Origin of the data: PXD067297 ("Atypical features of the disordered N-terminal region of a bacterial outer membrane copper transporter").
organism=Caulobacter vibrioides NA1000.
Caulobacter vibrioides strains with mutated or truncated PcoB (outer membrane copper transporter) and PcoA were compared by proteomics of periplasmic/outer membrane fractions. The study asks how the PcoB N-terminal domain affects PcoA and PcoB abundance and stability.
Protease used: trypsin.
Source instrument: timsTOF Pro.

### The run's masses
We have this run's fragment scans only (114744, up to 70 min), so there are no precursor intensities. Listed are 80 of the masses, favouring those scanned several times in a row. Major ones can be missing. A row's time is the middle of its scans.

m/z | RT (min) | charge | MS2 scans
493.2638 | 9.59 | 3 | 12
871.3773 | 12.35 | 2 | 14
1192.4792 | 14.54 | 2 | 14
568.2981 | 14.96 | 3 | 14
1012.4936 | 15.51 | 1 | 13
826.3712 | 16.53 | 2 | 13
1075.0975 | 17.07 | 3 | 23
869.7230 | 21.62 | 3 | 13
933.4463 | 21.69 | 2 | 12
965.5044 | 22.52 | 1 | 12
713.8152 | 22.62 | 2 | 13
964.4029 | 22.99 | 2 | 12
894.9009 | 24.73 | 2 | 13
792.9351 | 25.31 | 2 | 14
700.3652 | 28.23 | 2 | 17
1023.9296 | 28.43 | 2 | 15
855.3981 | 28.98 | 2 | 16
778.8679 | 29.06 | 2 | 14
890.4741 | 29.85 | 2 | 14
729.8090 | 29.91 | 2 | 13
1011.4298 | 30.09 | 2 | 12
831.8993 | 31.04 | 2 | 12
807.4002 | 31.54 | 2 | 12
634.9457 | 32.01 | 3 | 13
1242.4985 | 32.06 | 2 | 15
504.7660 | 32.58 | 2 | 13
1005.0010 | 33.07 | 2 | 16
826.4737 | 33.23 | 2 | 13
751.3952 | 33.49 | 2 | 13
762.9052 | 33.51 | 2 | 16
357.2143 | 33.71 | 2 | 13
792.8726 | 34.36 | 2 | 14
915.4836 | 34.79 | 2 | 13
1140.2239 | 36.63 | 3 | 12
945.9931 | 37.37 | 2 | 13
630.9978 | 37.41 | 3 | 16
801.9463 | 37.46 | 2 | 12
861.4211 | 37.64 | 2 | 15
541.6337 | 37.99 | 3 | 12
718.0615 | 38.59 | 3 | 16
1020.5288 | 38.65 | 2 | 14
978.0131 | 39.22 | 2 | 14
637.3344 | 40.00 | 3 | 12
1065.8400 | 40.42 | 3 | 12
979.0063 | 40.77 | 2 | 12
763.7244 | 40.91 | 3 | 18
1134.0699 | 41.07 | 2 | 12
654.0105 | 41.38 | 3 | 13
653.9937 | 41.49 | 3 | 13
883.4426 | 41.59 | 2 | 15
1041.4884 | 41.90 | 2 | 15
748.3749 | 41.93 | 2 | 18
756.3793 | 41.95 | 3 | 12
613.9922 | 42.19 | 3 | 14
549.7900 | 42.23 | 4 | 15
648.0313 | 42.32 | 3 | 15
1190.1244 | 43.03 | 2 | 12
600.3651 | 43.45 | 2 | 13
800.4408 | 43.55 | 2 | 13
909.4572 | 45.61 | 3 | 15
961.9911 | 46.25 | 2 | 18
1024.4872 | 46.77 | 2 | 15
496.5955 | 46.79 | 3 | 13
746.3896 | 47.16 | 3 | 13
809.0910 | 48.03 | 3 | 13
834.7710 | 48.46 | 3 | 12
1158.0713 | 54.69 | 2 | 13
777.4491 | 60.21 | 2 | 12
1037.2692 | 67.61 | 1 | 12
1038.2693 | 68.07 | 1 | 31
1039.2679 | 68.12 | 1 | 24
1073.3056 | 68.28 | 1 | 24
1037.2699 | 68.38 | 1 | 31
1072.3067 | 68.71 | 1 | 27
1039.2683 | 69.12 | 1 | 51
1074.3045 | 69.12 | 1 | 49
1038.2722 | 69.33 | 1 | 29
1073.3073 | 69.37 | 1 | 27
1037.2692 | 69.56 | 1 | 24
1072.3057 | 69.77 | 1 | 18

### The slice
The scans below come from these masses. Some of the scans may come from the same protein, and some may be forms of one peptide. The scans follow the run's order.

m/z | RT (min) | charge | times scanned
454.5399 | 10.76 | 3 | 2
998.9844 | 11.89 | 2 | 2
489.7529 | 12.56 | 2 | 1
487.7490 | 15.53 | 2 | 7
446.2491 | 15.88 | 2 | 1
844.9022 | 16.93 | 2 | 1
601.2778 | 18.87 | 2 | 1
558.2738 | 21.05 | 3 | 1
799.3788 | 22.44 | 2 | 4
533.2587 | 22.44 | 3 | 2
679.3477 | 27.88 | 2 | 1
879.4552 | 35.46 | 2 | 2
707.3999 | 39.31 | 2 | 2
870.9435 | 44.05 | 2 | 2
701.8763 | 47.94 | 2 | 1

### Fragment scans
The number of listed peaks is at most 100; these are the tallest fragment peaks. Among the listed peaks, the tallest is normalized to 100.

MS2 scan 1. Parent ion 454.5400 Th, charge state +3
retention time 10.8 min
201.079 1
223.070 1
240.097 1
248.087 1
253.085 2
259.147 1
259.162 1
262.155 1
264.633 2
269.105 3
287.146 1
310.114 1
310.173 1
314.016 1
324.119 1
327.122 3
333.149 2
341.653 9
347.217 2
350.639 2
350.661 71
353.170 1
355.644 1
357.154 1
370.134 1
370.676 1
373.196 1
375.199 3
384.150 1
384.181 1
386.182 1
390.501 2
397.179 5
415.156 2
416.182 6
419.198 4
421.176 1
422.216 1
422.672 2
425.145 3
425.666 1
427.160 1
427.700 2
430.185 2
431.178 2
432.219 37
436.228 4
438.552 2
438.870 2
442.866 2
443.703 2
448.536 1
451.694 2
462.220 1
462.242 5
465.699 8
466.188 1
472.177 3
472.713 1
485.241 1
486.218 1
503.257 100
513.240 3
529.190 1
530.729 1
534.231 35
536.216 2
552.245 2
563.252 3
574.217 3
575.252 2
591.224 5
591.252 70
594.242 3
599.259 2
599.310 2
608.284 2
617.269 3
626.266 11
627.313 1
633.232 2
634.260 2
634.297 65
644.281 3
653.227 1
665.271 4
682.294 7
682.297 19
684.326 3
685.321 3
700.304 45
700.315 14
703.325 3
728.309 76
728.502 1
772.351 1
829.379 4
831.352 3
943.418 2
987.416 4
Interpreted peaks: y(3) +AER 375.199, y(4) +G 432.219, y(5) +A 503.257, y(6) +M 634.297, y(7)^2 +H 386.182, y(9) +DG 943.418, b(3) +FRD 419.198, b(4) +D 534.231, b(5) +G 591.252, b(6) +H 728.309, b(7)^2 +M 430.185, b(8)^2 +A 465.699, b(9) +G 987.416, b(11)^2 +AE 594.242, y(5)-18 485.241, y(6)-17 617.269, y(11)-17^2 599.259, b(2)-17 287.146, b(5)-17 574.217, b(7)-18^2 421.176, a(6) 700.315, precursor-18^3 448.536, internal HM 269.105, internal DGH 310.114
ID: FRDDGHMAGAER
How sure: secure
Source protein: Methyl-accepting chemotaxis protein (CCNA_02402, A0A0H3CAJ9)

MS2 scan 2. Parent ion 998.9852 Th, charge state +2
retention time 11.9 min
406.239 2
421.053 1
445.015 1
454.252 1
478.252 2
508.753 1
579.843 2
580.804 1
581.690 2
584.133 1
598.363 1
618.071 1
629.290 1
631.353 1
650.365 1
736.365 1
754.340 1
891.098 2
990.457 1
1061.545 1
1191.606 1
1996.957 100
Interpreted peaks: y(4) 454.252, y(6) +PV 650.365, y(10) 1061.545, precursor-17^2 990.457, precursor 1996.957
ID: SQPTHQEQPAENPVHAAR
How sure: uncertain
Source protein: Methyl-accepting chemotaxis protein (CCNA_02402, A0A0H3CAJ9), if the peptide is right

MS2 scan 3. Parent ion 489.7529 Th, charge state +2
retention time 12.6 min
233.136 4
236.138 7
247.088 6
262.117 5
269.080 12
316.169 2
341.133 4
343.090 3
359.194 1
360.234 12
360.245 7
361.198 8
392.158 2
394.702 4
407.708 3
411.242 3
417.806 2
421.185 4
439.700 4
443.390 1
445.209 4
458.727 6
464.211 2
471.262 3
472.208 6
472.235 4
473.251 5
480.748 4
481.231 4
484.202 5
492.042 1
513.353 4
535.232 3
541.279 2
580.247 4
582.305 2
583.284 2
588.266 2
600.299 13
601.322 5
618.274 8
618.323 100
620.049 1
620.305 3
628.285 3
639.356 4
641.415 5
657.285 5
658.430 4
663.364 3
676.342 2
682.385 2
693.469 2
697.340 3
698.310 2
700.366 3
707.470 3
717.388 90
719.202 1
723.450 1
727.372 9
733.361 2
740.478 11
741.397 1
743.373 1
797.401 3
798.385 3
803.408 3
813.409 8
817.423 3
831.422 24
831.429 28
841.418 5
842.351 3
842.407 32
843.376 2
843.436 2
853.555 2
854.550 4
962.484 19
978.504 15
Interpreted peaks: y(3) +GKR 360.234, y(5) +EE 618.323, y(6) +V 717.388, y(6)^2 359.194, y(7) +N 831.429, b(2) +FN 262.117, y(4)-18 471.262, y(4)-18^2 236.138, y(5)-18 600.299, y(6)-17 700.366, y(7)-18 813.409, y(7)-17^2 407.708, precursor-18^2 480.748, precursor-17^2 481.231
ID: FNVEEGKR
How sure: probable
Source protein: DNA-binding transcriptional regulator NtrC (tacA, A0A0H3CC96)

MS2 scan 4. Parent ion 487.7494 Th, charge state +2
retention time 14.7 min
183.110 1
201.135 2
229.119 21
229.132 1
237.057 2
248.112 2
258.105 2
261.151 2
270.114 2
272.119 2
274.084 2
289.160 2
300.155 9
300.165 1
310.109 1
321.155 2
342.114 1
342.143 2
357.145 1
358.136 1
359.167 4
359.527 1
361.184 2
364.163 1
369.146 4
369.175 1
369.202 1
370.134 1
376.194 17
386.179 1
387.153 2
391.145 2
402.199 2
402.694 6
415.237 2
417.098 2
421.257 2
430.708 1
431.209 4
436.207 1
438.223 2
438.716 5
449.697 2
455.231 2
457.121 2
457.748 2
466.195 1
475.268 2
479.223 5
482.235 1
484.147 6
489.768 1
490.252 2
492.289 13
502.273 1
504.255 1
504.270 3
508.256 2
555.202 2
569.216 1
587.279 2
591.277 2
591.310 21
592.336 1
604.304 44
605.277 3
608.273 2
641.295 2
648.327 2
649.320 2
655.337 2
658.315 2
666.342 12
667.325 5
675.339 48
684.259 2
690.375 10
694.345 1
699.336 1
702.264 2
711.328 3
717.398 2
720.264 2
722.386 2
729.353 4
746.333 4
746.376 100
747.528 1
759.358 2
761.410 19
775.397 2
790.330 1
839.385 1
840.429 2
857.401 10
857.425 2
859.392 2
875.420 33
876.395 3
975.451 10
Interpreted peaks: y(2) +NR 289.160, y(3) +S 376.194, y(5) +DL 604.304, y(6) +A 675.339, y(7) +A 746.376, y(8) +E 875.420, b(2) +VE 229.119, b(3) +A 300.155, y(3)-17 359.167, y(5)-17 587.279, y(6)-17 658.315, y(7)-17 729.353, y(8)-18 857.401, internal EAAD 387.153
ID: VEAADLSNR
How sure: secure
Source protein: Methyl-accepting chemotaxis protein (CCNA_02402, A0A0H3CAJ9)

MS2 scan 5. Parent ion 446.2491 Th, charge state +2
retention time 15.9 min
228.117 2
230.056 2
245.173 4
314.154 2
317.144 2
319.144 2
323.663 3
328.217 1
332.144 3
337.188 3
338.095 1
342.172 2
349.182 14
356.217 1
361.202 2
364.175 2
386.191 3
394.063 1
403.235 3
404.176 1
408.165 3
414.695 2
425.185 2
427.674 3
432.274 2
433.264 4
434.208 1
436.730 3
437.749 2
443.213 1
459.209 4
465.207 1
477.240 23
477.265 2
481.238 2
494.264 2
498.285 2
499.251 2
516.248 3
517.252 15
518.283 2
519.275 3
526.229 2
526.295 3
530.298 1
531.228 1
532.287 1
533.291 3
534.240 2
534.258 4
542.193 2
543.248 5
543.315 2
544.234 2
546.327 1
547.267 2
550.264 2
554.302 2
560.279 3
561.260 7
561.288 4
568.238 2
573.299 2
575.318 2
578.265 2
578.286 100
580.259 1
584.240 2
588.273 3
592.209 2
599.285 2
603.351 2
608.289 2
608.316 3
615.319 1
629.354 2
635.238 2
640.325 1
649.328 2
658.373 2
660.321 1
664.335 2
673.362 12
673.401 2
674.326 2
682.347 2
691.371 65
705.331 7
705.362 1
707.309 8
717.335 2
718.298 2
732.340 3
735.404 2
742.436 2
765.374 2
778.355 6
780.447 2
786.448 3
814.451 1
Interpreted peaks: y(3) +SSR 349.182, y(4) +Q 477.240, y(5) +T 578.286, y(6) +I 691.371, b(5) 543.315, y(5)-18 560.279, y(5)-17 561.260, y(6)-18 673.362, y(6)-18^2 337.188, y(7)-18 786.448, internal TQS 317.144, internal TQSS 404.176
ID: SLITQSSR
How sure: secure
Source protein: Methyl-accepting chemotaxis protein (CCNA_02402, A0A0H3CAJ9)

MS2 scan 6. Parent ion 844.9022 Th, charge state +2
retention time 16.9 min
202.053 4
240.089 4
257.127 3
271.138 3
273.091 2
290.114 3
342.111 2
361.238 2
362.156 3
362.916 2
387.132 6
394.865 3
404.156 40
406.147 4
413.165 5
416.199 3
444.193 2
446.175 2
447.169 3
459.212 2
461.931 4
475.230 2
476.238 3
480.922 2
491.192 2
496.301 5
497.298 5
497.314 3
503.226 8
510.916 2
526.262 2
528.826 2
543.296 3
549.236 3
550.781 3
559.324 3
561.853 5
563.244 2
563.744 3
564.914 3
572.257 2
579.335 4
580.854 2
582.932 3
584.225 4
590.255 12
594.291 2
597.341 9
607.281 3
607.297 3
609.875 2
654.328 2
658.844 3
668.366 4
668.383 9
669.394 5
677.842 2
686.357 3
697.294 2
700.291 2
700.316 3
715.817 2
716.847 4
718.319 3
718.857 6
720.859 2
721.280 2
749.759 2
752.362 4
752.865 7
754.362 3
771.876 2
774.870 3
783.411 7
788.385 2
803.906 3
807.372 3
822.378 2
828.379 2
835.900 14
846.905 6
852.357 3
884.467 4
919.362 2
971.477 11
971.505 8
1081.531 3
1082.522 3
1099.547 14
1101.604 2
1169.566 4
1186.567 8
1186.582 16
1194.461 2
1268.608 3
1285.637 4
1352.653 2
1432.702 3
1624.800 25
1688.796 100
Interpreted peaks: y(4) 496.301, y(5) +T 597.341, y(6) +A 668.383, y(7) +D 783.411, y(8) +T 884.467, y(9) +S 971.477, y(10) +Q 1099.547, y(11) +S 1186.582, y(12) +V 1285.637, y(13) +M[Oxidation] 1432.702, y(13)^2 716.847, y(14)^2 +A 752.362, b(3) +NAA 257.127, b(4) +M[Oxidation] 404.156, b(5) +V 503.226, b(6) +S 590.255, b(7) +Q 718.319, y(5)-18 579.335, y(10)-18 1081.531, y(10)-17 1082.522, y(11)-17 1169.566, y(12)-17 1268.608, b(4)-17 387.132, b(6)-64 526.262, b(6)-18 572.257, b(7)-18 700.316, a(5) 475.230, precursor-18^2 835.900, precursor 1688.796, internal AAM[Oxidation] 290.114, y(14)^2 13C 752.865
ID: NAAM[Oxidation]VSQSTDATHALR
How sure: secure
Source protein: Methyl-accepting chemotaxis protein (CCNA_02402, A0A0H3CAJ9)

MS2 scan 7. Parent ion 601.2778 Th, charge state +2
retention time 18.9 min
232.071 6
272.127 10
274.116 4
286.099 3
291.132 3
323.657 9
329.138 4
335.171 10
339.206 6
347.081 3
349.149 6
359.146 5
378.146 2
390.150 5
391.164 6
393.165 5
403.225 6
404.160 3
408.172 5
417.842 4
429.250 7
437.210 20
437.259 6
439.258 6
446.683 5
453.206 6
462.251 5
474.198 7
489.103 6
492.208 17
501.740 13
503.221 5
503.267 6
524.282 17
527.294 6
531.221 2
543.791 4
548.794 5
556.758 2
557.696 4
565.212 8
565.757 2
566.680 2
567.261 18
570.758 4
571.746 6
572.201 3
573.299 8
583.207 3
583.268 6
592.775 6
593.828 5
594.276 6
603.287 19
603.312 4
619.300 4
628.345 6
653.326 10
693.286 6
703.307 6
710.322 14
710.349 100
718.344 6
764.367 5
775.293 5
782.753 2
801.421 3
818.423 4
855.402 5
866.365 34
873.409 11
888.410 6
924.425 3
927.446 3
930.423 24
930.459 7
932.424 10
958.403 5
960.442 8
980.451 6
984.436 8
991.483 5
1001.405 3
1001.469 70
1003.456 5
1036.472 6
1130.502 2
Interpreted peaks: y(3) +YVR 437.259, y(4) +S 524.282, y(5) +E 653.326, y(6) +G 710.349, y(7) +Y 873.409, y(7)^2 437.210, y(8) +G 930.423, y(9) +A 1001.469, y(10) +E 1130.502, y(10)^2 565.757, b(3) +AEA 272.127, b(5) +GY 492.208, y(7)-18 855.402, y(9)-17 984.436, y(10)-18^2 556.758, b(5)-18 474.198, b(6)-18 531.221, precursor-17^2 592.775, internal AGYG 349.149
ID: AEAGYGESYVR
How sure: secure
Source protein: Methyl-accepting chemotaxis protein (CCNA_02402, A0A0H3CAJ9)

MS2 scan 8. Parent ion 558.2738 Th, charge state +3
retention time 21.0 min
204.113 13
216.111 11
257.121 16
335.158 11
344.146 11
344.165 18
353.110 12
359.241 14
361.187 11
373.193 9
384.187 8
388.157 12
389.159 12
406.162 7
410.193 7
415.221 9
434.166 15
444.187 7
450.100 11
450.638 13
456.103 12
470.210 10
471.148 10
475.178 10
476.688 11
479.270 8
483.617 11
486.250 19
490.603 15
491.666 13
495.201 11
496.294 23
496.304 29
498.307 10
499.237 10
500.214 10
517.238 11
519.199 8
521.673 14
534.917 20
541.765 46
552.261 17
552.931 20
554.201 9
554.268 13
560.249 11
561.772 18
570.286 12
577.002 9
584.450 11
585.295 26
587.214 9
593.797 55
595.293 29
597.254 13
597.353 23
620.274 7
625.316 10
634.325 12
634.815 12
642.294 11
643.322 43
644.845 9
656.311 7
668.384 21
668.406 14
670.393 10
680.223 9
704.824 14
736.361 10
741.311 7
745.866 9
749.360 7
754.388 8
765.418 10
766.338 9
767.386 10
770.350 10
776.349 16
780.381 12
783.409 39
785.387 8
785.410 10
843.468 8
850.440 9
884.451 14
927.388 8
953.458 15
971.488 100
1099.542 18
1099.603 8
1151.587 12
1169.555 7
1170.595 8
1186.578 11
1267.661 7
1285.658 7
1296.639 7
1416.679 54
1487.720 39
Relative to scan 6, the neutral mass is about 15.99 Da lighter. The peaks in common include scan 6's y(5), y(6), y(7), y(8), y(9), y(10), y(11) and y(12). Shifted by that mass: scan 6's b(4) to 388.157.
Interpreted peaks: y(3) +ALR 359.241, y(4) +H 496.304, y(5) +T 597.353, y(6) +A 668.384, y(7) +D 783.409, y(8) +T 884.451, y(9) +S 971.488, y(9)^2 486.250, y(10) +Q 1099.542, y(11) +S 1186.578, y(11)^2 593.797, y(12) +V 1285.658, y(12)^2 643.322, y(13) +M 1416.679, y(14) +A 1487.720, b(3) +NAA 257.121, b(4) +M 388.157, y(4)-17 479.270, y(10)-17^2 541.765, y(11)-17 1169.555, y(12)-18 1267.661, y(12)-18^2 634.325, y(12)-17^2 634.815, b(5)-17 470.210, precursor-18^3 552.261, internal AAMV 373.193
ID: NAAMVSQSTDATHALR
How sure: secure
Source protein: Methyl-accepting chemotaxis protein (CCNA_02402, A0A0H3CAJ9)

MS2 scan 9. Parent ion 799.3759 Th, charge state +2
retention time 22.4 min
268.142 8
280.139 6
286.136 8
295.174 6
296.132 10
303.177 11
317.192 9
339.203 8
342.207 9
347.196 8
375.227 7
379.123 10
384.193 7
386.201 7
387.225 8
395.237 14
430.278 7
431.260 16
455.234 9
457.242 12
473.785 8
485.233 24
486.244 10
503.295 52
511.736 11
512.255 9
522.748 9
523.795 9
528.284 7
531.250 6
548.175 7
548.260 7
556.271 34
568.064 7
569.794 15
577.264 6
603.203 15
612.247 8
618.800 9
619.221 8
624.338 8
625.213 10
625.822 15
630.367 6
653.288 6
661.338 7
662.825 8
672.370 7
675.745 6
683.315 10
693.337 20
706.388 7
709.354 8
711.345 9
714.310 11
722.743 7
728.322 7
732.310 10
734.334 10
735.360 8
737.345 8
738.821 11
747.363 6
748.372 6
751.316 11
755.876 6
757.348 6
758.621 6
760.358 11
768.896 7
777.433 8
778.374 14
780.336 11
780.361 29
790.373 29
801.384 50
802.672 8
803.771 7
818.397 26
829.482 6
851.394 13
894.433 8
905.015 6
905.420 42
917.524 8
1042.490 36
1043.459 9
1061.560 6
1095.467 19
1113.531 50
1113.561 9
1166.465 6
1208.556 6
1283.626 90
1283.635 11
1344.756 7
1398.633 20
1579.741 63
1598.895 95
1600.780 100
Interpreted peaks: y(2) +QR 303.177, y(4) +LS 503.295, y(6) +ED 747.363, y(7) +A 818.397, y(8) +S 905.420, y(9) +H 1042.490, y(10) +A 1113.531, y(12) +GI 1283.635, y(13) +D 1398.633, y(14)^2 +A 735.360, b(6) 485.233, b(7) +A 556.271, b(8) +H 693.337, b(9) +S 780.361, b(10) +A 851.394, b(12) +ED 1095.467, b(13) +L 1208.556, y(7)-17 801.384, y(10)-18^2 548.260, a(6) 457.242, precursor-18^2 790.373, internal AHS 296.132
ID: AGADGIAHSAEDLSQR
How sure: probable
Source protein: Methyl-accepting chemotaxis protein (CCNA_02402, A0A0H3CAJ9)

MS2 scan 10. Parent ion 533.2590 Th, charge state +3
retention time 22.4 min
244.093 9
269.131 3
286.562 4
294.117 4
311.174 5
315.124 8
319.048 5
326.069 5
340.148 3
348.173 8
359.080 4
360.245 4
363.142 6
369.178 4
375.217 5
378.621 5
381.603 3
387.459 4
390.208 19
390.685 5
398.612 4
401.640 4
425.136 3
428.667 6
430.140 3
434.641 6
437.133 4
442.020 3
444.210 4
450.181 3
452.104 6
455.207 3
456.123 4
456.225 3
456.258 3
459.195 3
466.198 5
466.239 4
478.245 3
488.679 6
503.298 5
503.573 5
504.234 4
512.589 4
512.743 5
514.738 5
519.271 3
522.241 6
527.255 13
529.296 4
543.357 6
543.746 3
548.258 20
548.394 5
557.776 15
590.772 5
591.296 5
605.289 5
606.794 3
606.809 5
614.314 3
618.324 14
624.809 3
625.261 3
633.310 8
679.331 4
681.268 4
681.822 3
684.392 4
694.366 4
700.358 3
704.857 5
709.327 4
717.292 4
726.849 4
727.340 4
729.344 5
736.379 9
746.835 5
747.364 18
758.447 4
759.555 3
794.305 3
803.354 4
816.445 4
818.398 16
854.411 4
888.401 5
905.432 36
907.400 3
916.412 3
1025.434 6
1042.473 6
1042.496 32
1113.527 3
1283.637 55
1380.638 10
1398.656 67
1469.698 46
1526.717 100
The same neutral mass as scan 9, at another charge and at about the same time. The peaks in common include that scan's y(4), y(6), y(7), y(8), y(9), y(10), y(12) and y(13).
Interpreted peaks: y(3) +SQR 390.208, y(4) +L 503.298, y(5) +D 618.324, y(6) +E 747.364, y(7) +A 818.398, y(8) +S 905.432, y(9) +H 1042.496, y(10) +A 1113.527, y(12) +GI 1283.637, y(13) +D 1398.656, y(14) +A 1469.698, y(15) +G 1526.717, b(4) 315.124, b(9)^2 390.685, y(6)-18 729.344, y(8)-17 888.401, y(8)-18^2 444.210, y(9)-18^2 512.743, y(10)-18^2 548.258, y(11)-17^2 605.289, y(12)-18^2 633.310, y(13)-18 1380.638, y(14)-17^2 726.849, precursor-18^3 527.255, internal GAD 244.093
ID: AGADGIAHSAEDLSQR
How sure: secure
Source protein: Methyl-accepting chemotaxis protein (CCNA_02402, A0A0H3CAJ9)

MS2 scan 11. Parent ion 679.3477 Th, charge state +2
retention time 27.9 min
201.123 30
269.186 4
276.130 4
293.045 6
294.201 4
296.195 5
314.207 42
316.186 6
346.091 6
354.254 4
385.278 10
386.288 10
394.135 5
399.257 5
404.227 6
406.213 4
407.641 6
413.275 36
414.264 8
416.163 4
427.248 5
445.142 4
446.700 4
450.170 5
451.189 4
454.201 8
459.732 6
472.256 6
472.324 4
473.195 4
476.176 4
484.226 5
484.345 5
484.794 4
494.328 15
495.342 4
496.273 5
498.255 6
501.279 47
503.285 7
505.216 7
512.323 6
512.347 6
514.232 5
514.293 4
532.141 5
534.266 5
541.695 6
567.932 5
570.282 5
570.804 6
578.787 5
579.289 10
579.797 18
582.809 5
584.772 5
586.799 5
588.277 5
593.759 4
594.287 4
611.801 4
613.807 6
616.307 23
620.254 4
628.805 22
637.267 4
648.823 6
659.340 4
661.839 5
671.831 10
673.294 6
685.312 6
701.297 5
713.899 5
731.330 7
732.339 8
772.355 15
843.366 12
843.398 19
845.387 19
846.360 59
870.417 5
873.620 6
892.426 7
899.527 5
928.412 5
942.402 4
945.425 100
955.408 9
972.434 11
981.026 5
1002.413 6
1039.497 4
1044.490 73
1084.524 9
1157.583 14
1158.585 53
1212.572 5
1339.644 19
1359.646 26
Interpreted peaks: y(3) +TQR 404.227, y(4) +P 501.279, y(5) +D 616.307, y(6) +D 731.330, y(7) +D 846.360, y(8) +V 945.425, y(9) +V 1044.490, y(10) +L 1157.583, y(10)^2 579.289, b(2) +TV 201.123, b(3) +L 314.207, b(4) +V 413.275, b(5) +V 512.347, y(8)-17 928.412, y(9)-17^2 514.232, y(10)-18^2 570.282, b(3)-18 296.195, b(5)-18 494.328, internal DDD 346.091
ID: TVLVVDDDPTQR
How sure: secure
Source protein: DNA-binding transcriptional regulator NtrC (tacA, A0A0H3CC96)

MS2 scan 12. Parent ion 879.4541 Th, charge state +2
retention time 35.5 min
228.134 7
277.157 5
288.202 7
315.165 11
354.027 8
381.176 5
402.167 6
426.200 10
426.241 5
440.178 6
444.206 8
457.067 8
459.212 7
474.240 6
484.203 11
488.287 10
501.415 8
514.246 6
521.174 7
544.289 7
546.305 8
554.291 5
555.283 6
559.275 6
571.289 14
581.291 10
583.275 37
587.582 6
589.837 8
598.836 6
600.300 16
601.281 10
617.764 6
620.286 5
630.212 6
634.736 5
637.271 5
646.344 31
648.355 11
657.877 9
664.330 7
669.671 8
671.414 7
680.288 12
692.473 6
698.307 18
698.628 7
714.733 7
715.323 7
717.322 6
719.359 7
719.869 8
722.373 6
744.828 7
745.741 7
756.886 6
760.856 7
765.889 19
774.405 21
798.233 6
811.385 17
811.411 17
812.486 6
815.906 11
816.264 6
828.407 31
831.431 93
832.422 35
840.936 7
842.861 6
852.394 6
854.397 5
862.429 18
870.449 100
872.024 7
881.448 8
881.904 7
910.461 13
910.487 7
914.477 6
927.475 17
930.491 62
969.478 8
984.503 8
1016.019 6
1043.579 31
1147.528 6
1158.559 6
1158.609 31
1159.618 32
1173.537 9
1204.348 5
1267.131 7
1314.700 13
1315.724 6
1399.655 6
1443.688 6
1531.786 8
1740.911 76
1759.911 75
Interpreted peaks: y(2) +LR 288.202, y(4) +EA 488.287, y(6) +TG 646.344, y(7) +Q 774.405, y(8) +G 831.431, y(9) +V 930.491, y(10) +L 1043.579, y(11) +D 1158.609, y(13) +GV 1314.700, y(14)^2 +E 722.373, y(15)^2 +S 765.889, b(2) +QV 228.134, b(3) +S 315.165, b(4) +E 444.206, b(6) +GV 600.300, b(7) +D 715.323, b(8) +L 828.407, b(9) +V 927.475, b(10) +G 984.503, b(14) 1399.655, y(11)-17^2 571.289, y(15)-18^2 756.886, b(4)-18 426.200, b(5)-17 484.203, b(6)-17 583.275, b(7)-17 698.307, b(8)-17 811.385, b(9)-17 910.461, precursor-18^2 870.449, y(11) 13C 1159.618
ID: QVSEGVDLVGQTGEALR
How sure: secure
Source protein: Methyl-accepting chemotaxis protein (CCNA_02402, A0A0H3CAJ9)

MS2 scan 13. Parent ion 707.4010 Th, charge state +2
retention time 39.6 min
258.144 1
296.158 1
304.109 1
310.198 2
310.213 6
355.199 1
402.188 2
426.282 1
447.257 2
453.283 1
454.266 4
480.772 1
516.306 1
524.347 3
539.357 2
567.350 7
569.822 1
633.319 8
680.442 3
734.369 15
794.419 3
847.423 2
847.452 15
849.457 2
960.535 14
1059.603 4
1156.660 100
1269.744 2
Interpreted peaks: y(5) 447.257, y(7) +GE 633.319, y(8) +T 734.369, y(9) +I 847.452, y(10) +L 960.535, y(10)^2 480.772, y(11) +V 1059.603, y(12) +P 1156.660, y(13) +I 1269.744, b(3) +SGI 258.144, b(4) +P 355.199, b(5) +V 454.266, b(6) +L 567.350, y(12)-18^2 569.822, a(6) 539.357, internal IPV 310.213, internal PVLIT 524.347
ID: SGIPVLITGESGVGK
How sure: secure
Source protein: DNA-binding transcriptional regulator NtrC (tacA, A0A0H3CC96)

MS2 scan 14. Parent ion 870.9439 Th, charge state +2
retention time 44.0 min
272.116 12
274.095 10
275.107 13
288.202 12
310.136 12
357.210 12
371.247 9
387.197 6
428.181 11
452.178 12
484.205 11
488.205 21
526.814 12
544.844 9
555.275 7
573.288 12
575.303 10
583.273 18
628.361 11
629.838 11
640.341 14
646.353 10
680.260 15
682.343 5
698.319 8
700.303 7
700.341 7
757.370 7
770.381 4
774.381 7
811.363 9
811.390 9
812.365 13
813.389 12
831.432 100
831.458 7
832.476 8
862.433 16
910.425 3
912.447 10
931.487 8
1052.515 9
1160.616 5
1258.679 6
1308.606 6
Compared with scan 12, the neutral mass is about 17.02 Da lighter. Recurring here: that scan's y(2), y(6) and y(8). Shifted by that mass: that scan's b(6) to 583.273, b(8) to 811.390.
Interpreted peaks: y(2) +LR 288.202, y(6) 646.353, y(8) +GQ 831.432, b(5) 484.205, b(6) +V 583.273, b(8) +DL 811.390, a(6) 555.275, precursor-17^2 862.433
ID: [Gln->pyro-Glu]-QVSEGVDLVGQTGEALR
How sure: probable
Source protein: Methyl-accepting chemotaxis protein (CCNA_02402, A0A0H3CAJ9)

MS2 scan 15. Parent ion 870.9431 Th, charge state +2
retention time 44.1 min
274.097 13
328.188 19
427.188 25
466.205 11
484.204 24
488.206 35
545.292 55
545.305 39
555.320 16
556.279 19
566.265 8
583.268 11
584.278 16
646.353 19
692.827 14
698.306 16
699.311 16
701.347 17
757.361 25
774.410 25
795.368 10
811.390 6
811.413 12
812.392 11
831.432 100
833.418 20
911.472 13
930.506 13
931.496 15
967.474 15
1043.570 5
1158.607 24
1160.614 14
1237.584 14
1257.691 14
Same precursor as scan 14 and at about the same time. The peaks in common include that scan's b(5), b(6), b(8), y(6) and y(8).
Interpreted peaks: y(5) 545.305, y(6) +T 646.353, y(7) +Q 774.410, y(8) +G 831.432, y(9) +V 930.506, y(10) +L 1043.570, y(11) +D 1158.607, y(12) +V 1257.691, b(4) 427.188, b(5) +G 484.204, b(6) +V 583.268, b(7) +D 698.306, b(8) +L 811.390, b(10) +VG 967.474, internal VDL 328.188
ID: [Gln->pyro-Glu]-QVSEGVDLVGQTGEALR
How sure: secure
Source protein: Methyl-accepting chemotaxis protein (CCNA_02402, A0A0H3CAJ9)

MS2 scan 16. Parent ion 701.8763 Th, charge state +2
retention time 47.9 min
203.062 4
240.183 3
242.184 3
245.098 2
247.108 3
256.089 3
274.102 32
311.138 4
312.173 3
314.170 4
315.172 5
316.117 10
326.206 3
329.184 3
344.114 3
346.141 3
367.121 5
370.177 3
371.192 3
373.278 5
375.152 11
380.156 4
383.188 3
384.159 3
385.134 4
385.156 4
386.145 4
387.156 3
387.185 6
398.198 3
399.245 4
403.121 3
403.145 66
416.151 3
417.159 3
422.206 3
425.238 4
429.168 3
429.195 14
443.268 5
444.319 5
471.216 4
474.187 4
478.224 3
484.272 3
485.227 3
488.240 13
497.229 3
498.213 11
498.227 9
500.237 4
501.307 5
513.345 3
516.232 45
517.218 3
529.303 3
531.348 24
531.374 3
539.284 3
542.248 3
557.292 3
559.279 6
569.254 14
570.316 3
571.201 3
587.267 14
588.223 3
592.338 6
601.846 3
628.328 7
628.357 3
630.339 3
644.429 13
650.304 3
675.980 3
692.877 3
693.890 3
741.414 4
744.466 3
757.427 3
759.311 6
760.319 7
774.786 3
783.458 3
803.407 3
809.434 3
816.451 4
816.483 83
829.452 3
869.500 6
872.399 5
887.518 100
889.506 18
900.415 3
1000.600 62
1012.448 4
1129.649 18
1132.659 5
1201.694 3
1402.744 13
Interpreted peaks: y(3) +LIK 373.278, y(4) +A 444.319, y(5) +S 531.348, y(6) +L 644.429, y(8) +DG 816.483, y(9) +A 887.518, y(10) +L 1000.600, y(11) +E 1129.649, b(2) +SD 203.062, b(3) +A 274.102, b(4) +E 403.145, b(5) +L 516.232, b(6) +A 587.267, b(8) +DG 759.311, b(9) +L 872.399, y(2)-18 242.184, y(5)-18 513.345, y(9)-18 869.500, y(12)-17^2 592.338, b(3)-18 256.089, b(4)-18 385.134, b(5)-18 498.213, b(6)-18 569.254, b(11)-18 1012.448, a(4) 375.152, precursor-18^2 692.877, precursor 1402.744, internal AEL 314.170, internal DAEL 429.195
ID: SDAELADGLSALIK
How sure: secure
Source protein: Methyl-accepting chemotaxis protein (CCNA_02402, A0A0H3CAJ9)

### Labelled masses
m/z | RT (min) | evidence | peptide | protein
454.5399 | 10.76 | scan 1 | FRDDGHMAGAER | Methyl-accepting chemotaxis protein (A0A0H3CAJ9)
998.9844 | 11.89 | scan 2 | SQPTHQEQPAENPVHAAR (uncertain) | Methyl-accepting chemotaxis protein (A0A0H3CAJ9), if the peptide is right
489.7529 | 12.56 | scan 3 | FNVEEGKR | tacA
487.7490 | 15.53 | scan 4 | VEAADLSNR | Methyl-accepting chemotaxis protein (A0A0H3CAJ9)
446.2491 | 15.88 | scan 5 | SLITQSSR | Methyl-accepting chemotaxis protein (A0A0H3CAJ9)
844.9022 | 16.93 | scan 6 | NAAM[Oxidation]VSQSTDATHALR | Methyl-accepting chemotaxis protein (A0A0H3CAJ9)
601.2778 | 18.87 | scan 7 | AEAGYGESYVR | Methyl-accepting chemotaxis protein (A0A0H3CAJ9)
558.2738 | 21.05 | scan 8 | NAAMVSQSTDATHALR | Methyl-accepting chemotaxis protein (A0A0H3CAJ9)
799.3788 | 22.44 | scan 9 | AGADGIAHSAEDLSQR | Methyl-accepting chemotaxis protein (A0A0H3CAJ9)
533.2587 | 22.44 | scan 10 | AGADGIAHSAEDLSQR | Methyl-accepting chemotaxis protein (A0A0H3CAJ9)
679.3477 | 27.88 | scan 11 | TVLVVDDDPTQR | tacA
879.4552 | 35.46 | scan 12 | QVSEGVDLVGQTGEALR | Methyl-accepting chemotaxis protein (A0A0H3CAJ9)
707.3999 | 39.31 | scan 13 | SGIPVLITGESGVGK | tacA
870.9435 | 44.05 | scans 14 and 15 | [Gln->pyro-Glu]-QVSEGVDLVGQTGEALR | Methyl-accepting chemotaxis protein (A0A0H3CAJ9)
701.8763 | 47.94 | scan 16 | SDAELADGLSALIK | Methyl-accepting chemotaxis protein (A0A0H3CAJ9)

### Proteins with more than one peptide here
- Scans 1, 4, 5, 6, 7, 8, 9, 10, 12, 14, 15 and 16: 8 peptides of Methyl-accepting chemotaxis protein (CCNA_02402, A0A0H3CAJ9). These scans cover residues 56-67, 77-87, 135-148, 244-259, 384-408 and 452-476 of its 514 residues. Scan 2 may belong here too.
- Scans 3, 11 and 13: 3 peptides of DNA-binding transcriptional regulator NtrC (tacA, A0A0H3CC96). These scans cover residues 4-15, 164-178 and 333-340 of its 488 residues.